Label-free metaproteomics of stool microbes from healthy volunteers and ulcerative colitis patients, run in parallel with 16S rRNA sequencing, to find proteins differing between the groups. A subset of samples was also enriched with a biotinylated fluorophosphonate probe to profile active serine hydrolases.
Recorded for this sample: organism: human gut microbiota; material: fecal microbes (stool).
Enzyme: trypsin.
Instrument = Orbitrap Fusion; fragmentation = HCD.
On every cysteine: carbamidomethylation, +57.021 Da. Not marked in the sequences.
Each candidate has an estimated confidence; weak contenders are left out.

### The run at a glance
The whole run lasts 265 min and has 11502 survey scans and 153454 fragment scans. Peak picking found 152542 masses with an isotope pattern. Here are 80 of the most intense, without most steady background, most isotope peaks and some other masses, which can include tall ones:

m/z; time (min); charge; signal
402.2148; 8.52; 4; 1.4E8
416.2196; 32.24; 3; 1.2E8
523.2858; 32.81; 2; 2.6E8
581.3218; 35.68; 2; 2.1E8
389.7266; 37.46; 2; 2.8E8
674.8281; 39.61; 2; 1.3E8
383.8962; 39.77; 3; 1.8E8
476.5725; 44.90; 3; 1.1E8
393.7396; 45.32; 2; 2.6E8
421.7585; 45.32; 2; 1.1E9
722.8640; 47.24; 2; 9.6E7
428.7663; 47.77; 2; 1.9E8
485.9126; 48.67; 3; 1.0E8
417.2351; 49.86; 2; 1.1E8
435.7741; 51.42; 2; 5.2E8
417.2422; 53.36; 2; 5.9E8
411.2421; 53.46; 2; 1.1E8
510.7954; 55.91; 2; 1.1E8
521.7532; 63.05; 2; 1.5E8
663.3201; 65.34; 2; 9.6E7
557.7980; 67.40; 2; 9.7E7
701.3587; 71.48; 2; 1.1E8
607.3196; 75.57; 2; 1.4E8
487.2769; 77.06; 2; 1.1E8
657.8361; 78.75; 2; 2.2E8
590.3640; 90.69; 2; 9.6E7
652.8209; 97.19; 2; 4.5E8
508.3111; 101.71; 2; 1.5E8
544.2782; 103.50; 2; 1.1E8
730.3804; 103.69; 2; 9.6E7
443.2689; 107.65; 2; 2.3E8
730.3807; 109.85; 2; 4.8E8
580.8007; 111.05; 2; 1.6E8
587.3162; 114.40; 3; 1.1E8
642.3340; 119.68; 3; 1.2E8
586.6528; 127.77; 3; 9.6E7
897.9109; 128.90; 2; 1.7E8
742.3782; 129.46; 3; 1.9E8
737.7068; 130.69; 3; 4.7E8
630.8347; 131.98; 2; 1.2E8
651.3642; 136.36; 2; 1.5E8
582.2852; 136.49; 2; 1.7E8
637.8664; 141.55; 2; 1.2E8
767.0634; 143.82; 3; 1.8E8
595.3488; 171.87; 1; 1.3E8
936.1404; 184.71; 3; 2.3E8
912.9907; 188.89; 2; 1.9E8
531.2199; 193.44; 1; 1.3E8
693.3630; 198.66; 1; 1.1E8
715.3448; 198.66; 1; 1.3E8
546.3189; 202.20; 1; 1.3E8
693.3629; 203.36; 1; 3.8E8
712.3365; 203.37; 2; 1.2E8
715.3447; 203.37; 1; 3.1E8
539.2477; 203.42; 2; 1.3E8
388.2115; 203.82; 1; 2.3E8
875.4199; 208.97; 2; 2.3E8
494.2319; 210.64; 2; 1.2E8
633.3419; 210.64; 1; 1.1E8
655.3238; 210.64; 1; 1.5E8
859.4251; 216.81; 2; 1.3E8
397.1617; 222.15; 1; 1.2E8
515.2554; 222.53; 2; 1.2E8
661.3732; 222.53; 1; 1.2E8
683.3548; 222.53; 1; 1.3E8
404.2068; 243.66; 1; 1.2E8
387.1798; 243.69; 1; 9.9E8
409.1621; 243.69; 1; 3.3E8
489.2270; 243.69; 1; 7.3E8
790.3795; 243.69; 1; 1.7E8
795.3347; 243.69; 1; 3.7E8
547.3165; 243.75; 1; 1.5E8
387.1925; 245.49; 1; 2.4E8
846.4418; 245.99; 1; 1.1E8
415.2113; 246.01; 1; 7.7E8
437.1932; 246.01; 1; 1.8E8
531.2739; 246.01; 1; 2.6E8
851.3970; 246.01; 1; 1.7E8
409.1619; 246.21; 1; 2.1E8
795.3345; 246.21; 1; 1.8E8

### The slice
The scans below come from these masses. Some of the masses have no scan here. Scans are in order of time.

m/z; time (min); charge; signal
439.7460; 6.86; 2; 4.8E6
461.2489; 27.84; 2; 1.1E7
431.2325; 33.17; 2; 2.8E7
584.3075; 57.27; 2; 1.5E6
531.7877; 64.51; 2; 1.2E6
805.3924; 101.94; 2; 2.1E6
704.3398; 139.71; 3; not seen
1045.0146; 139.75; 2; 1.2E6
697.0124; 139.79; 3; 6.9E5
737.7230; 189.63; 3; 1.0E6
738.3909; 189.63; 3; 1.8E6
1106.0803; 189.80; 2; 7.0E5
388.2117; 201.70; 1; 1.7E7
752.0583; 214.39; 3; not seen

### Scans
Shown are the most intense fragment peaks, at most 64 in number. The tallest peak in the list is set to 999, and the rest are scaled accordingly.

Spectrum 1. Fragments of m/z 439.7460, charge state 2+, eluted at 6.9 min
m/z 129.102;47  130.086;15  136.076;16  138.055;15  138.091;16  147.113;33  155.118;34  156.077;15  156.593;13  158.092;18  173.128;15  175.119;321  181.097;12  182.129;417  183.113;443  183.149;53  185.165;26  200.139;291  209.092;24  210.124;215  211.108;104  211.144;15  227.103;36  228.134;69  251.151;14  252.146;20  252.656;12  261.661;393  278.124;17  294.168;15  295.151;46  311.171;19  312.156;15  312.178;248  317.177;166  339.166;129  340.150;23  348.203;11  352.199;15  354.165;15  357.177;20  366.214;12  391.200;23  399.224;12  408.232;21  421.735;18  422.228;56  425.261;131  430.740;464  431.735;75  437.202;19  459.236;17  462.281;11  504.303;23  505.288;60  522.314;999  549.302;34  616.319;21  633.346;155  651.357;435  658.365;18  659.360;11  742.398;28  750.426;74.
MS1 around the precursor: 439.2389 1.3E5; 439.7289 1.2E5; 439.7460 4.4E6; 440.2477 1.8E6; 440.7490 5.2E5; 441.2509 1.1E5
Proposed sequence: QVEPLHR
Confidence: very high, 99%
Explained peaks: {"y4": 522.314, "precursor-H2O 2+": 430.740, "y5": 651.357, "y4 2+": 261.661, "y1": 175.119, "a2": 200.139, "y2": 312.178, "b2-H2O": 210.124, "y5-H2O 2+": 317.177, "y5-H2O": 633.346, "y3": 425.261, "b3-H2O": 339.166, "b2-NH3": 211.108, "y6": 750.426, "b2": 228.134, "y4-NH3": 505.288, "int. PL-CO": 183.149, "y2-NH3": 295.151, "int. EP": 227.103, "b5-H2O": 549.302, "int. EP-H2O": 209.092, "b3-NH3": 340.150, "y4-H2O": 504.303, "y3-NH3": 408.232, "b3": 357.177, "b4-NH3": 437.202, "y1-NH3": 158.092, "int. PL": 211.144, "y2-H2O": 294.168, "int. LH": 251.151, "int. PLH": 348.203}

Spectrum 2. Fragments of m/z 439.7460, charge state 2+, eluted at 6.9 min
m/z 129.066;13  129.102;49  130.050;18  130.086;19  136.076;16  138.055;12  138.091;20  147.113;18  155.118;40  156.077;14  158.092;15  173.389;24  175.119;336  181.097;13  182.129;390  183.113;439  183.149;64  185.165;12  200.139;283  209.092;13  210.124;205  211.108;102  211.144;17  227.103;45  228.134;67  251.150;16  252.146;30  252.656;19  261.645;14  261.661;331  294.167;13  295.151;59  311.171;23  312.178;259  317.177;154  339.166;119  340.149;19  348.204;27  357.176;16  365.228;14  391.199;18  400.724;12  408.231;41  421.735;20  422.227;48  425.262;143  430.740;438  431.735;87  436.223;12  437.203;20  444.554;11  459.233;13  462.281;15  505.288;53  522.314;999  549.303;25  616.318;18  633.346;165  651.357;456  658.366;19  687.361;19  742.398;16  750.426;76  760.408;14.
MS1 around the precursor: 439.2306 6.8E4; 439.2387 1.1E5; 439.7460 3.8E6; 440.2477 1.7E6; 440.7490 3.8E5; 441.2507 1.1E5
The same precursor as scan 1 and at about the same time. The peaks in common include that scan's b3, y1, y2, y3, y4, y4 2+, y5 and y6.
Proposed sequence: QVEPLHR
Confidence: very high, 99%
Explained peaks: {"y4": 522.314, "y5": 651.357, "precursor-H2O 2+": 430.740, "y1": 175.119, "y4 2+": 261.661, "a2": 200.139, "y2": 312.178, "b2-H2O": 210.124, "y5-H2O": 633.346, "y5-H2O 2+": 317.177, "y3": 425.262, "b3-H2O": 339.166, "b2-NH3": 211.108, "y6": 750.426, "b2": 228.134, "int. PL-CO": 183.149, "y2-NH3": 295.151, "y4-NH3": 505.288, "int. EP": 227.103, "y3-NH3": 408.231, "int. PLH": 348.204, "b5-H2O": 549.303, "b4-NH3": 437.203, "b3-NH3": 340.149, "int. PL": 211.144, "int. LH": 251.150, "b3": 357.176, "y1-NH3": 158.092, "int. EP-H2O": 209.092, "y2-H2O": 294.167, "b4-H2O": 436.223}

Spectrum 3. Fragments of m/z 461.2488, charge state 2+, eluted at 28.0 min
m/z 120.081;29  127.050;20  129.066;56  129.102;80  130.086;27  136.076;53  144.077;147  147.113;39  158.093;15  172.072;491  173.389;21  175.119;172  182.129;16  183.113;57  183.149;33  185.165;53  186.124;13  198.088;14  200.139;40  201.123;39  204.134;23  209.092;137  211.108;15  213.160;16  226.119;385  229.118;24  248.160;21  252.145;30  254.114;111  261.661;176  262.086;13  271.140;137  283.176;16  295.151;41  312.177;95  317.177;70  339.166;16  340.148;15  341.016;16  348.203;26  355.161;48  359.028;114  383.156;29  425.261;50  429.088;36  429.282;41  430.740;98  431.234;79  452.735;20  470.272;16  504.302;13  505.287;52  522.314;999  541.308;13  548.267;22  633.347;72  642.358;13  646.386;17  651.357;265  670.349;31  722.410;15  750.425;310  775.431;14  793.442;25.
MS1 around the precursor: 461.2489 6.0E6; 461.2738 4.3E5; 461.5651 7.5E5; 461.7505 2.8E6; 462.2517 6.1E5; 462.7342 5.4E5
Relative to scan 1, this peptide measures about 43.01 Da heavier. The peaks in common include scan 1's y1, y2, y3, y4, y4 2+, y5 and y6. Shifted by that mass: that scan's b2 to 271.140.
Proposed sequence: [Carbamyl]-QVEPLHR
Confidence: high, 85%
Next best: other - very low, 15%
Explained peaks: {"y4": 522.314, "b1": 172.072, "y6": 750.425, "y5": 651.357, "y4 2+": 261.661, "y1": 175.119, "a1": 144.077, "b2": 271.140, "b2-NH3": 254.114, "y2": 312.177, "y5-H2O": 633.347, "y5-H2O 2+": 317.177, "y4-NH3": 505.287, "y3": 425.261, "y2-NH3": 295.151, "int. VE-CO": 201.123, "b3-NH3": 383.156, "int. PLH": 348.203, "int. VE": 229.118, "precursor-NH3 2+": 452.735, "y1-NH3": 158.093, "int. VE-H2O": 211.108, "y4-H2O": 504.302}

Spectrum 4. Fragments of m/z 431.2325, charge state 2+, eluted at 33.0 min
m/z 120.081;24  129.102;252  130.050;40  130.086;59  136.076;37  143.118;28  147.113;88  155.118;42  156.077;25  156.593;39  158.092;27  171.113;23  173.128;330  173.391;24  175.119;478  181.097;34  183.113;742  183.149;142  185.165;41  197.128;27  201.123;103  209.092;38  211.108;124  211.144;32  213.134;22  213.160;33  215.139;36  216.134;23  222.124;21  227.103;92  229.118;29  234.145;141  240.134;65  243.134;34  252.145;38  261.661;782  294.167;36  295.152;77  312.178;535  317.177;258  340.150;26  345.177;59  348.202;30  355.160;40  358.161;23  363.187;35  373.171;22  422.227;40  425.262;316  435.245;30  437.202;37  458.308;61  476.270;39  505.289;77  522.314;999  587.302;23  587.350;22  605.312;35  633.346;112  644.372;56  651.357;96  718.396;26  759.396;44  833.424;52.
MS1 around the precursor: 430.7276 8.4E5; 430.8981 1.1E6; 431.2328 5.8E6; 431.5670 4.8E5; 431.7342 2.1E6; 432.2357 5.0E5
Against scan 1, the neutral mass is about 17.03 Da lighter. The peaks in common include scan 1's y1, y2, y3, y4, y4 2+ and y5. Shifted by that mass: scan 1's b2 to 211.108, b3 to 340.150.
Proposed sequence: [Gln->pyro-Glu]-QVEPLHR
Confidence: very high, 99%
Explained peaks: {"y4": 522.314, "y4 2+": 261.661, "a2": 183.113, "y2": 312.178, "y1": 175.119, "y3": 425.262, "y5-H2O 2+": 317.177, "int. PL-CO": 183.149, "b2": 211.108, "y5-H2O": 633.346, "int. VE-CO": 201.123, "y5": 651.357, "int. EP": 227.103, "y2-NH3": 295.152, "y4-NH3": 505.289, "precursor-H2O 2+": 422.227, "int. EP-H2O": 209.092, "b4": 437.202, "y2-H2O": 294.167, "int. PL": 211.144, "int. PLH": 348.202, "int. VE": 229.118, "y1-NH3": 158.092, "b3": 340.150}
Likely co-fragmented peptide: TDGEGILR, charge 2, m/z 430.73; its peaks: y4 458.308, y5 587.350, y6 644.372, y7 759.396

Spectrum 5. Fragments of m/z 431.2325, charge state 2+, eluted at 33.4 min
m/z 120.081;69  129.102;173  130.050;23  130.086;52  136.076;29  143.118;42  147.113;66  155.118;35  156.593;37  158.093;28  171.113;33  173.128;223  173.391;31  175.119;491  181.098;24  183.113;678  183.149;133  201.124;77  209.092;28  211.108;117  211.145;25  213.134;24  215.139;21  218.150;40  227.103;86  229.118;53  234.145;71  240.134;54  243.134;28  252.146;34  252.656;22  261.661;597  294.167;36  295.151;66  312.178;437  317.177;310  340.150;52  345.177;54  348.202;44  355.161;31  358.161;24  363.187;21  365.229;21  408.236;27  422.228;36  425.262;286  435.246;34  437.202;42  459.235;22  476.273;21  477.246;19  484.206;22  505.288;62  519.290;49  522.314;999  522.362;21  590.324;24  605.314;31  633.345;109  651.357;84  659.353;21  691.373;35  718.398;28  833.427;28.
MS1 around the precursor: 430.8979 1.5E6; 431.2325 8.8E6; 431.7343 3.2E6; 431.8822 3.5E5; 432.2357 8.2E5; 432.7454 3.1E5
The same precursor as scan 4 and at about the same time. Recurring here: that scan's b3, b4, y1, y2, y3, y4, y4 2+ and y5.
Proposed sequence: [Gln->pyro-Glu]-QVEPLHR
Confidence: very high, 99%
Explained peaks: {"y4": 522.314, "a2": 183.113, "y4 2+": 261.661, "y1": 175.119, "y2": 312.178, "y5-H2O 2+": 317.177, "y3": 425.262, "int. PL-CO": 183.149, "b2": 211.108, "y5-H2O": 633.345, "int. EP": 227.103, "y5": 651.357, "int. VE-CO": 201.124, "y2-NH3": 295.151, "y4-NH3": 505.288, "int. VE": 229.118, "b3": 340.150, "int. PLH": 348.202, "b4": 437.202, "precursor-H2O 2+": 422.228, "y2-H2O": 294.167, "int. EP-H2O": 209.092, "y1-NH3": 158.093, "y3-NH3": 408.236, "int. PL": 211.145, "int. EPLH": 477.246}

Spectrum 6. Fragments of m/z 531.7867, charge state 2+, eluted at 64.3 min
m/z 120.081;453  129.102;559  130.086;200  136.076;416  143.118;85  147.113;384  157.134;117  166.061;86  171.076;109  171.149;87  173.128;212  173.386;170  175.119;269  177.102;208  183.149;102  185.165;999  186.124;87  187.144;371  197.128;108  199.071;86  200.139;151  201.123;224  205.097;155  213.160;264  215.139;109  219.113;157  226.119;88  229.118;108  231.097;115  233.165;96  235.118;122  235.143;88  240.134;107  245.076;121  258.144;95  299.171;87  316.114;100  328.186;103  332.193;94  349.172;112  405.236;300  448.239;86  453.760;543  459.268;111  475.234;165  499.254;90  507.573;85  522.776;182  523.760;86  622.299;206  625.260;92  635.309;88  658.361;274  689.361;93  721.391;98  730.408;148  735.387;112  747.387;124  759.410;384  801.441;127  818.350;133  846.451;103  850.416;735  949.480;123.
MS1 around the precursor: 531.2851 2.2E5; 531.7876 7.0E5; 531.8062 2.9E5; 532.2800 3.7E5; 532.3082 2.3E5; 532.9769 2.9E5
Proposed sequence: LVDLSSVSDK
Confidence: very high, 99%
Explained peaks: {"a2": 185.165, "y8": 850.416, "y1-H2O": 129.102, "y1": 147.113, "b2": 213.160, "y6": 622.299, "y1-NH3": 130.086, "precursor-H2O 2+": 522.776, "b8": 801.441, "y9": 949.480, "y7": 735.387, "y3": 349.172, "b3": 328.186, "y4": 448.239}

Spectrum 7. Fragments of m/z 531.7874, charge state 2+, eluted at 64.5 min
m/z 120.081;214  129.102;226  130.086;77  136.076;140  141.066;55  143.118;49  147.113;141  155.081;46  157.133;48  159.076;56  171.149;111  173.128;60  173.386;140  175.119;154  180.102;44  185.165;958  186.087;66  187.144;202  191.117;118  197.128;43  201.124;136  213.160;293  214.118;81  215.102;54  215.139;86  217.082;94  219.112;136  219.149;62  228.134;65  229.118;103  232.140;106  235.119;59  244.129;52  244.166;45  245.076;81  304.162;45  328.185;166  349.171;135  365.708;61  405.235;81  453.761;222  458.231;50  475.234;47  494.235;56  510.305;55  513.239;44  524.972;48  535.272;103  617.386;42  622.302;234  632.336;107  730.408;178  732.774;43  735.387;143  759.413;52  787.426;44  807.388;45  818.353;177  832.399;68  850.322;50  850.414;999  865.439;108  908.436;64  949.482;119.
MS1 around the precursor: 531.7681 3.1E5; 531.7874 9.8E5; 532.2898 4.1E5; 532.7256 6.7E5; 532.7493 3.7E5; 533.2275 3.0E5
Same precursor as scan 6 and at about the same time. The peaks in common include that scan's b2, b3, y1, y3, y6, y7, y8 and y9.
Proposed sequence: LVDLSSVSDK
Confidence: very high, 99%
Explained peaks: {"y8": 850.414, "a2": 185.165, "b2": 213.160, "y6": 622.302, "y1-H2O": 129.102, "b3": 328.185, "y7": 735.387, "y1": 147.113, "int. LS": 201.124, "y3": 349.171, "y9": 949.482, "int. DL": 229.118, "y5": 535.272, "y1-NH3": 130.086, "y8-H2O": 832.399, "int. LS-CO": 173.128, "int. VD": 215.102, "y2-H2O": 244.129}

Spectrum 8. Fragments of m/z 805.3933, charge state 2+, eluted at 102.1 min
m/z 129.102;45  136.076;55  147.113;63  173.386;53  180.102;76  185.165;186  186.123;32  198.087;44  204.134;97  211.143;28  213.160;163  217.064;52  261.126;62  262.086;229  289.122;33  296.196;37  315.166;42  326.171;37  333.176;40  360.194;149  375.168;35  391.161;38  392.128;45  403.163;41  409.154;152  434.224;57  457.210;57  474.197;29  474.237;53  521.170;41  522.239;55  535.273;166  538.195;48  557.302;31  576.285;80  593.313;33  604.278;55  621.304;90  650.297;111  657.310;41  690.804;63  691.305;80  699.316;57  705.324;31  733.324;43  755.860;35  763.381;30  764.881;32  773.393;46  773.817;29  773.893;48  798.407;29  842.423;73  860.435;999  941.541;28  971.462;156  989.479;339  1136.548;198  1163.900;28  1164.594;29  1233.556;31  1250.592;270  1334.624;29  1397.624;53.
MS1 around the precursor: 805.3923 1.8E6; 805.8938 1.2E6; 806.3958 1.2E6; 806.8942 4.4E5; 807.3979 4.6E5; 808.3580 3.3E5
Proposed sequence: VLM[Oxidation]NFEPLDTTEGK
Confidence: very high, 99%
Explained peaks: {"y8": 860.435, "y9": 989.479, "y11": 1250.592, "int. M[Oxidation]N": 262.086, "y10": 1136.548, "a2": 185.165, "y5": 535.273, "b2": 213.160, "y9-H2O": 971.462, "int. M[Oxidation]NF": 409.154, "b3": 360.194, "y6": 650.297, "y2": 204.134, "b5": 621.304, "y12-NH3 2+ isotope": 691.305, "y8-H2O": 842.423, "y12-NH3 2+": 690.804, "y1": 147.113, "int. LM[Oxidation]": 261.126, "b4-NH3": 457.210, "y4": 434.224, "y12 2+": 699.316, "b5-NH3": 604.278, "int. LM[Oxidation]NF": 522.239, "b4": 474.237, "y12": 1397.624, "precursor-CH4SO 2+ isotope": 773.893, "int. M[Oxidation]NFE": 538.195, "precursor-CH4SO 2+": 773.393, "y1-H2O": 129.102, "b6-NH3": 733.324, "y3-H2O": 315.166, "int. PLDTTE": 657.310, "y3": 333.176, "int. NFE": 391.161, "b3-CH4SO": 296.196, "int. PLD": 326.171, "int. LM[Oxidation]N": 375.168, "y13 2+": 755.860, "a5": 593.313, "y2-H2O": 186.123, "y11-NH3": 1233.556, "y7": 763.381, "int. PL": 211.143}

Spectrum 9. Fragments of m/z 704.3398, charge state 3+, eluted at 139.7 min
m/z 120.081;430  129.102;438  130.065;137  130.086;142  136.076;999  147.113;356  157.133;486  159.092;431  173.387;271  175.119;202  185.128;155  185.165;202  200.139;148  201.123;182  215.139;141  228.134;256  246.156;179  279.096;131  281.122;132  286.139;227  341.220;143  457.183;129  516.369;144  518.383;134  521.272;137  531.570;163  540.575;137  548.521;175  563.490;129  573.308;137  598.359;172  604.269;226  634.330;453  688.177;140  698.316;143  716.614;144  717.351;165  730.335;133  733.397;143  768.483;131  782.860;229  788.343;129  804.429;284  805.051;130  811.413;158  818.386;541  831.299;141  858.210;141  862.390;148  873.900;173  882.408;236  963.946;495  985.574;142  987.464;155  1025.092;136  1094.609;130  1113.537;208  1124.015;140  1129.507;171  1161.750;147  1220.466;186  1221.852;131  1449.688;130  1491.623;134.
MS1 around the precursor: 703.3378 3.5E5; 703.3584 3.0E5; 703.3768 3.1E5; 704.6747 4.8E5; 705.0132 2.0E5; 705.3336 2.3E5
Proposed sequence: AIYQASGSTIDWTYSQGIK with a sodium ion in place of a proton (+21.982 Da) (unlocalised)
Confidence: low, 40%
Next best: other - low, 60%
Explained peaks: {"imm Y": 136.076, "y15 2+": 818.386, "y17 2+": 963.946, "a2": 157.133, "b6": 634.330, "y1-H2O": 129.102, "imm W": 159.092, "y1": 147.113, "y16 2+": 882.408, "y14 2+": 782.860, "y16-NH3 2+": 873.900, "b11": 1129.507, "b2": 185.128, "b9-NH3": 862.390, "y1-NH3": 130.086, "y13-H2O 2+": 730.335}

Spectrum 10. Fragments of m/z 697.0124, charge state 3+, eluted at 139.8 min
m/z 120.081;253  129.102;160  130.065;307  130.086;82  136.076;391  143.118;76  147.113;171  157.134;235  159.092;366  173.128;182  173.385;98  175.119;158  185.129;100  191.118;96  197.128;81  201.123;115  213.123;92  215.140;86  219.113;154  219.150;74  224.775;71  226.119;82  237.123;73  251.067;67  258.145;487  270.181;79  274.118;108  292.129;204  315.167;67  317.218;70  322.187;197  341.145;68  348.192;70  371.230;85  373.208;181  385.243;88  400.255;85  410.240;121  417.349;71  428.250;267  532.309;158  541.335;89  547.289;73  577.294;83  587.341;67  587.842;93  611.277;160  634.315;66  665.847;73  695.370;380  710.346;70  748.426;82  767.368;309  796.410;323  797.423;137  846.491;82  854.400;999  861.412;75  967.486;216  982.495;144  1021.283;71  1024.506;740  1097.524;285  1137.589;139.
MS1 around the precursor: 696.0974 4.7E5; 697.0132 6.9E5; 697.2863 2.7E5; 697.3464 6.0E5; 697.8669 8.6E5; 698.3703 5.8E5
Proposed sequence: AIYQASGSTIDWTYSQGIK
Confidence: very high, 99%
Explained peaks: {"y5-NH3 2+": 258.145, "imm Y": 136.076, "y6": 695.370, "imm W": 159.092, "y7": 796.410, "y9": 1097.524, "y4-NH3": 428.250, "a2": 157.134, "y1": 147.113, "y1-H2O": 129.102, "y5": 532.309, "y8": 982.495, "b2": 185.129, "y1-NH3": 130.086, "b9-H2O": 861.412, "b5": 547.289, "b3": 348.192, "y3": 317.218, "b6": 634.315}

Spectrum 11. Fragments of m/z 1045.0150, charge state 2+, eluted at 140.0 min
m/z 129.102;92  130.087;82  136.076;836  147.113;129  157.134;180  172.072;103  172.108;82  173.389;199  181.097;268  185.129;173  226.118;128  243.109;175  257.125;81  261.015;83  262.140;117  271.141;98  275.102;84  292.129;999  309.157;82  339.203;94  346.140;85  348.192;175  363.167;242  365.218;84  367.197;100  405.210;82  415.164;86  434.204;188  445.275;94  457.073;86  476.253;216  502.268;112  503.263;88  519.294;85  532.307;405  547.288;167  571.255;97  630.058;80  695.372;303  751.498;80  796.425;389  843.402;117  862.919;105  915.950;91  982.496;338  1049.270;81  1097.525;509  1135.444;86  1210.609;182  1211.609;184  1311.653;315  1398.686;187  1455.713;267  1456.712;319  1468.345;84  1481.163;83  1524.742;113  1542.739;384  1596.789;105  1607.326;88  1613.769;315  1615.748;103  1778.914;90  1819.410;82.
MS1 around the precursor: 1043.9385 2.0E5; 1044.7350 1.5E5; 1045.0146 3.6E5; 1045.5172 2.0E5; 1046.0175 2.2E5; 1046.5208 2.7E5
The same neutral mass as scan 10, at another charge and at about the same time. Shared peaks include scan 10's b3, b5, y1, y5, y6, y7, y8 and y9.
Proposed sequence: AIYQASGSTIDWTYSQGIK
Confidence: very high, 99%
Explained peaks: {"int. YQ": 292.129, "imm Y": 136.076, "y9": 1097.525, "y5": 532.307, "y7": 796.425, "y14": 1542.739, "y8": 982.496, "y13 isotope": 1456.712, "y15": 1613.769, "y11": 1311.653, "y6": 695.372, "y13": 1455.713, "int. YQA": 363.167, "b4": 476.253, "y12": 1398.686, "y10 isotope": 1211.609, "y10": 1210.609, "a2": 157.134, "b3": 348.192, "b2": 185.129, "b5": 547.288, "y1": 147.113, "y14-H2O": 1524.742, "y16-NH3 2+": 862.919, "y4": 445.275, "y1-H2O": 129.102, "a5": 519.294, "y1-NH3": 130.087, "int. IYQ": 405.210}

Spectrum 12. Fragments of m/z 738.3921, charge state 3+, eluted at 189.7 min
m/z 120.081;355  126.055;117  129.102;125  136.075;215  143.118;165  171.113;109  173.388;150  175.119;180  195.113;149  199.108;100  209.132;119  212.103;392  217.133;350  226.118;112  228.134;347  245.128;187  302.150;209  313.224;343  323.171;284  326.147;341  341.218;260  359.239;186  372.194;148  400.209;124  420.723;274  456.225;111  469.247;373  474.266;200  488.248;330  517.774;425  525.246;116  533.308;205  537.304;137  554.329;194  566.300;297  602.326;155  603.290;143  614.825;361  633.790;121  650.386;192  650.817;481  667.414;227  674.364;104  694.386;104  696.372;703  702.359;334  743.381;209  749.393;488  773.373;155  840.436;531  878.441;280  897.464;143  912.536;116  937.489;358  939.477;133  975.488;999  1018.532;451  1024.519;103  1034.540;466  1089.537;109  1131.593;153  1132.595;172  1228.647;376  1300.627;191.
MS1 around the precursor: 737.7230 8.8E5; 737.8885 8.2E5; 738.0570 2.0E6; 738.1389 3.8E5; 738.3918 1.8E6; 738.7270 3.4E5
Proposed sequence: LGGIINVPFPNNPEFQDLAR picked at isotope +2
Confidence: very high, 99%
Explained peaks: {"y8": 975.488, "y6": 749.393, "y11 2+": 650.817, "imm F": 120.081, "b3": 228.134, "a4": 313.224, "int. PNN": 326.147, "y8 2+": 488.248, "y7": 878.441, "b4": 341.218, "b7": 667.414, "y4": 474.266, "b7-NH3": 650.386, "y11": 1300.627, "y3": 359.239, "y1": 175.119, "a2": 143.118, "y5": 602.326, "int. PFPN": 456.225, "b2": 171.113, "y9": 1089.537}

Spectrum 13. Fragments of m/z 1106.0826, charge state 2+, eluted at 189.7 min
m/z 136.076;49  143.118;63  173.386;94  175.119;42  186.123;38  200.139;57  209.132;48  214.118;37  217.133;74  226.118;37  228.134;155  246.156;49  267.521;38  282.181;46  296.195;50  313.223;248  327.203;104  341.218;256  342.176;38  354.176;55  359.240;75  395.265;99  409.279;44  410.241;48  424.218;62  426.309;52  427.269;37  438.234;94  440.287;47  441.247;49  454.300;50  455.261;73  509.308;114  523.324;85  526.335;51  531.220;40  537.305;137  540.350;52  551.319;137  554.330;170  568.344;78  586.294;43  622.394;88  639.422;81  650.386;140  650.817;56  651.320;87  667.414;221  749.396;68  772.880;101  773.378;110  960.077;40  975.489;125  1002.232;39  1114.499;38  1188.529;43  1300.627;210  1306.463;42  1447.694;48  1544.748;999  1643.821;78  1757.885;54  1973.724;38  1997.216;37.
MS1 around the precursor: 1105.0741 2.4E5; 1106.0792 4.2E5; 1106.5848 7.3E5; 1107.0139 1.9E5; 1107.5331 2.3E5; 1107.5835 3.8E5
Proposed sequence: LGGIINVPFPNNPEFQDLAR
Confidence: very high, 99%
Explained peaks: {"y13": 1544.748, "b4": 341.218, "a4": 313.223, "b7": 667.414, "y11": 1300.627, "b3": 228.134, "b7-NH3": 650.386, "b6-NH3": 551.319, "y8": 975.489, "y13 2+ isotope": 773.378, "int. INV": 327.203, "y13 2+": 772.880, "y11 2+ isotope": 651.320, "a7": 639.422, "b6": 568.344, "y14": 1643.821, "y3": 359.240, "y6": 749.396, "a2": 143.118, "a3": 200.139, "y11 2+": 650.817, "a6": 540.350, "a5": 426.309, "b5": 454.300, "y2": 246.156, "int. VPFP": 441.247, "y12": 1447.694, "int. IINV": 440.287, "y1": 175.119, "int. NV-CO": 186.123, "int. NV": 214.118}

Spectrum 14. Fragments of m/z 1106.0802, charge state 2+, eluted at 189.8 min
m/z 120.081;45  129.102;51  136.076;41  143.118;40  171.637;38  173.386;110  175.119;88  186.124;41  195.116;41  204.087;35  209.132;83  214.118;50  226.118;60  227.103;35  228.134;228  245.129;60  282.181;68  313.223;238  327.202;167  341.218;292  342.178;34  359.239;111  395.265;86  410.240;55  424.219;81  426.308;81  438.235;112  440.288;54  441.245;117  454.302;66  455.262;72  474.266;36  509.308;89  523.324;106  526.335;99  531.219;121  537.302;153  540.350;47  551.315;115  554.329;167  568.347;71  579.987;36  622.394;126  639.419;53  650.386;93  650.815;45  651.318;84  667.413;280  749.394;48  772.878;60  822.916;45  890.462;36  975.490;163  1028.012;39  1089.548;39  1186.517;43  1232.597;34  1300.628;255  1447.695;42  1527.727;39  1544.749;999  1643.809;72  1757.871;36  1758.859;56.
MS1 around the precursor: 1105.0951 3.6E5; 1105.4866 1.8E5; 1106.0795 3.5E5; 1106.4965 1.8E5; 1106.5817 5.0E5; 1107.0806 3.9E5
The same precursor as scan 13 and at about the same time. The peaks in common include scan 13's y6, y8, y11, y11 2+, y12, y13, y13 2+ and y14.
Proposed sequence: LGGIINVPFPNNPEFQDLAR
Confidence: very high, 99%
Explained peaks: {"y13": 1544.749, "b4": 341.218, "b7": 667.413, "y11": 1300.628, "a4": 313.223, "b3": 228.134, "int. INV": 327.202, "y8": 975.490, "b6-NH3": 551.315, "y3": 359.239, "b7-NH3": 650.386, "y1": 175.119, "a5": 426.308, "y14": 1643.809, "b6": 568.347, "b5": 454.302, "int. PF": 245.129, "y13 2+": 772.878, "int. IINV": 440.288, "a7": 639.419, "int. NV": 214.118, "y6": 749.394, "a6": 540.350, "y11 2+": 650.815, "imm F": 120.081, "y12": 1447.695, "int. NV-CO": 186.124, "a2": 143.118, "y13-NH3": 1527.727, "y15": 1757.871, "y4": 474.266, "int. PE": 227.103}

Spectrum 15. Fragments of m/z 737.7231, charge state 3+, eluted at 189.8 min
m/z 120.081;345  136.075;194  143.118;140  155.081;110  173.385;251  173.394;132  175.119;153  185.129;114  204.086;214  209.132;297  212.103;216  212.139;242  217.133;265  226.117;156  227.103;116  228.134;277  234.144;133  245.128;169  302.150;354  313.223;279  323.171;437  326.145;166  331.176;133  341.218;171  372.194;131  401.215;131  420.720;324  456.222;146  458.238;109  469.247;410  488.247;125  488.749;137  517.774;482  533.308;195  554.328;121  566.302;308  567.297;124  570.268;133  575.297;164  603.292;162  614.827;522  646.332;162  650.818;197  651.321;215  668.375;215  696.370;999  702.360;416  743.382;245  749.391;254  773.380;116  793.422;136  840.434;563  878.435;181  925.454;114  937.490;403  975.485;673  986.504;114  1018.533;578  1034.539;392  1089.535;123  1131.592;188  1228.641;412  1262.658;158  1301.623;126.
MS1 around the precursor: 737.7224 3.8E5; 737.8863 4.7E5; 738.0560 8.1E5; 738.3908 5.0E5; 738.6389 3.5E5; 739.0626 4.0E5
Same neutral mass as scan 14, in a different charge state and at about the same time. The peaks in common include that scan's b3, b4, y1, y6, y8 and y11 2+.
Proposed sequence: LGGIINVPFPNNPEFQDLAR
Confidence: high, 90%
Explained peaks: {"y8": 975.485, "imm F": 120.081, "a4": 313.223, "b3": 228.134, "y6": 749.391, "y11 2+ isotope": 651.321, "y11 2+": 650.818, "y7": 878.435, "b4": 341.218, "y1": 175.119, "a2": 143.118, "y8 2+ isotope": 488.749, "y8 2+": 488.247, "y9": 1089.535}

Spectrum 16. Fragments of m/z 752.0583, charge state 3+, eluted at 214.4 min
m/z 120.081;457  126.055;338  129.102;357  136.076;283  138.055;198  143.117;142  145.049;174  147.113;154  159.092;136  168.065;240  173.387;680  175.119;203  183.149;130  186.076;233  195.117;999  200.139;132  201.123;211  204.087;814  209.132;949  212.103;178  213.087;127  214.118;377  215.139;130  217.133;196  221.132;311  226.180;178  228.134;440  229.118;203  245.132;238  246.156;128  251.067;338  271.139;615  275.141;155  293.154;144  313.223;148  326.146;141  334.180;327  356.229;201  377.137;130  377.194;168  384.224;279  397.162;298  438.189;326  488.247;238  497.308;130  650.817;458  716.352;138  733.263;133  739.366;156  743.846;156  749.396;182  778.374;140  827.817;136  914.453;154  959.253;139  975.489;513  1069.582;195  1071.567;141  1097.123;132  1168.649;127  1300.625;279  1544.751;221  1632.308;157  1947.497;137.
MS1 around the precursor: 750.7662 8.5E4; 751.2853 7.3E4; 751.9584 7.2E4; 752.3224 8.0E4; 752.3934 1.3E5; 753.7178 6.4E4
Relative to scan 13, the neutral mass is about 43.00 Da heavier. Recurring here: scan 13's y1, y2, y6, y8, y11, y11 2+ and y13. Shifted by that mass: that scan's b3 to 271.139, b4 to 384.224, b5 to 497.308.
Proposed sequence: [Carbamyl]-LGGIINVPFPNNPEFQDLAR
Confidence: high, 90%
Explained peaks: {"b3": 271.139, "y8": 975.489, "y11 2+": 650.817, "imm F": 120.081, "int. GGI": 228.134, "b2": 214.118, "a1": 129.102, "y11": 1300.625, "b4": 384.224, "y8 2+": 488.247, "y13": 1544.751, "y1": 175.119, "a4": 356.229, "y6": 749.396, "y5-NH3 2+": 293.154, "int. PNN": 326.146, "b5": 497.308, "y2": 246.156}

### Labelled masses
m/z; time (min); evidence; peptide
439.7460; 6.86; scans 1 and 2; QVEPLHR
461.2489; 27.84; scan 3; [Carbamyl]-QVEPLHR
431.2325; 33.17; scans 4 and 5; [Gln->pyro-Glu]-QVEPLHR
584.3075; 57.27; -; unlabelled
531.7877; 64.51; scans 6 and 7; LVDLSSVSDK
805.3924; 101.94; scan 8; VLM[Oxidation]NFEPLDTTEGK
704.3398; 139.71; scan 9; AIYQASGSTIDWTYSQGIK plus a sodium ion in place of a proton (+21.982 Da), site not determined (only a guess)
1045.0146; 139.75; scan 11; AIYQASGSTIDWTYSQGIK
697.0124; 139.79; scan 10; AIYQASGSTIDWTYSQGIK
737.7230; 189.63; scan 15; LGGIINVPFPNNPEFQDLAR
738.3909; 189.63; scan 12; LGGIINVPFPNNPEFQDLAR picked at isotope +2
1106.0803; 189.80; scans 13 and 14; LGGIINVPFPNNPEFQDLAR
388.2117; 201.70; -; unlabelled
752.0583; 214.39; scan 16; [Carbamyl]-LGGIINVPFPNNPEFQDLAR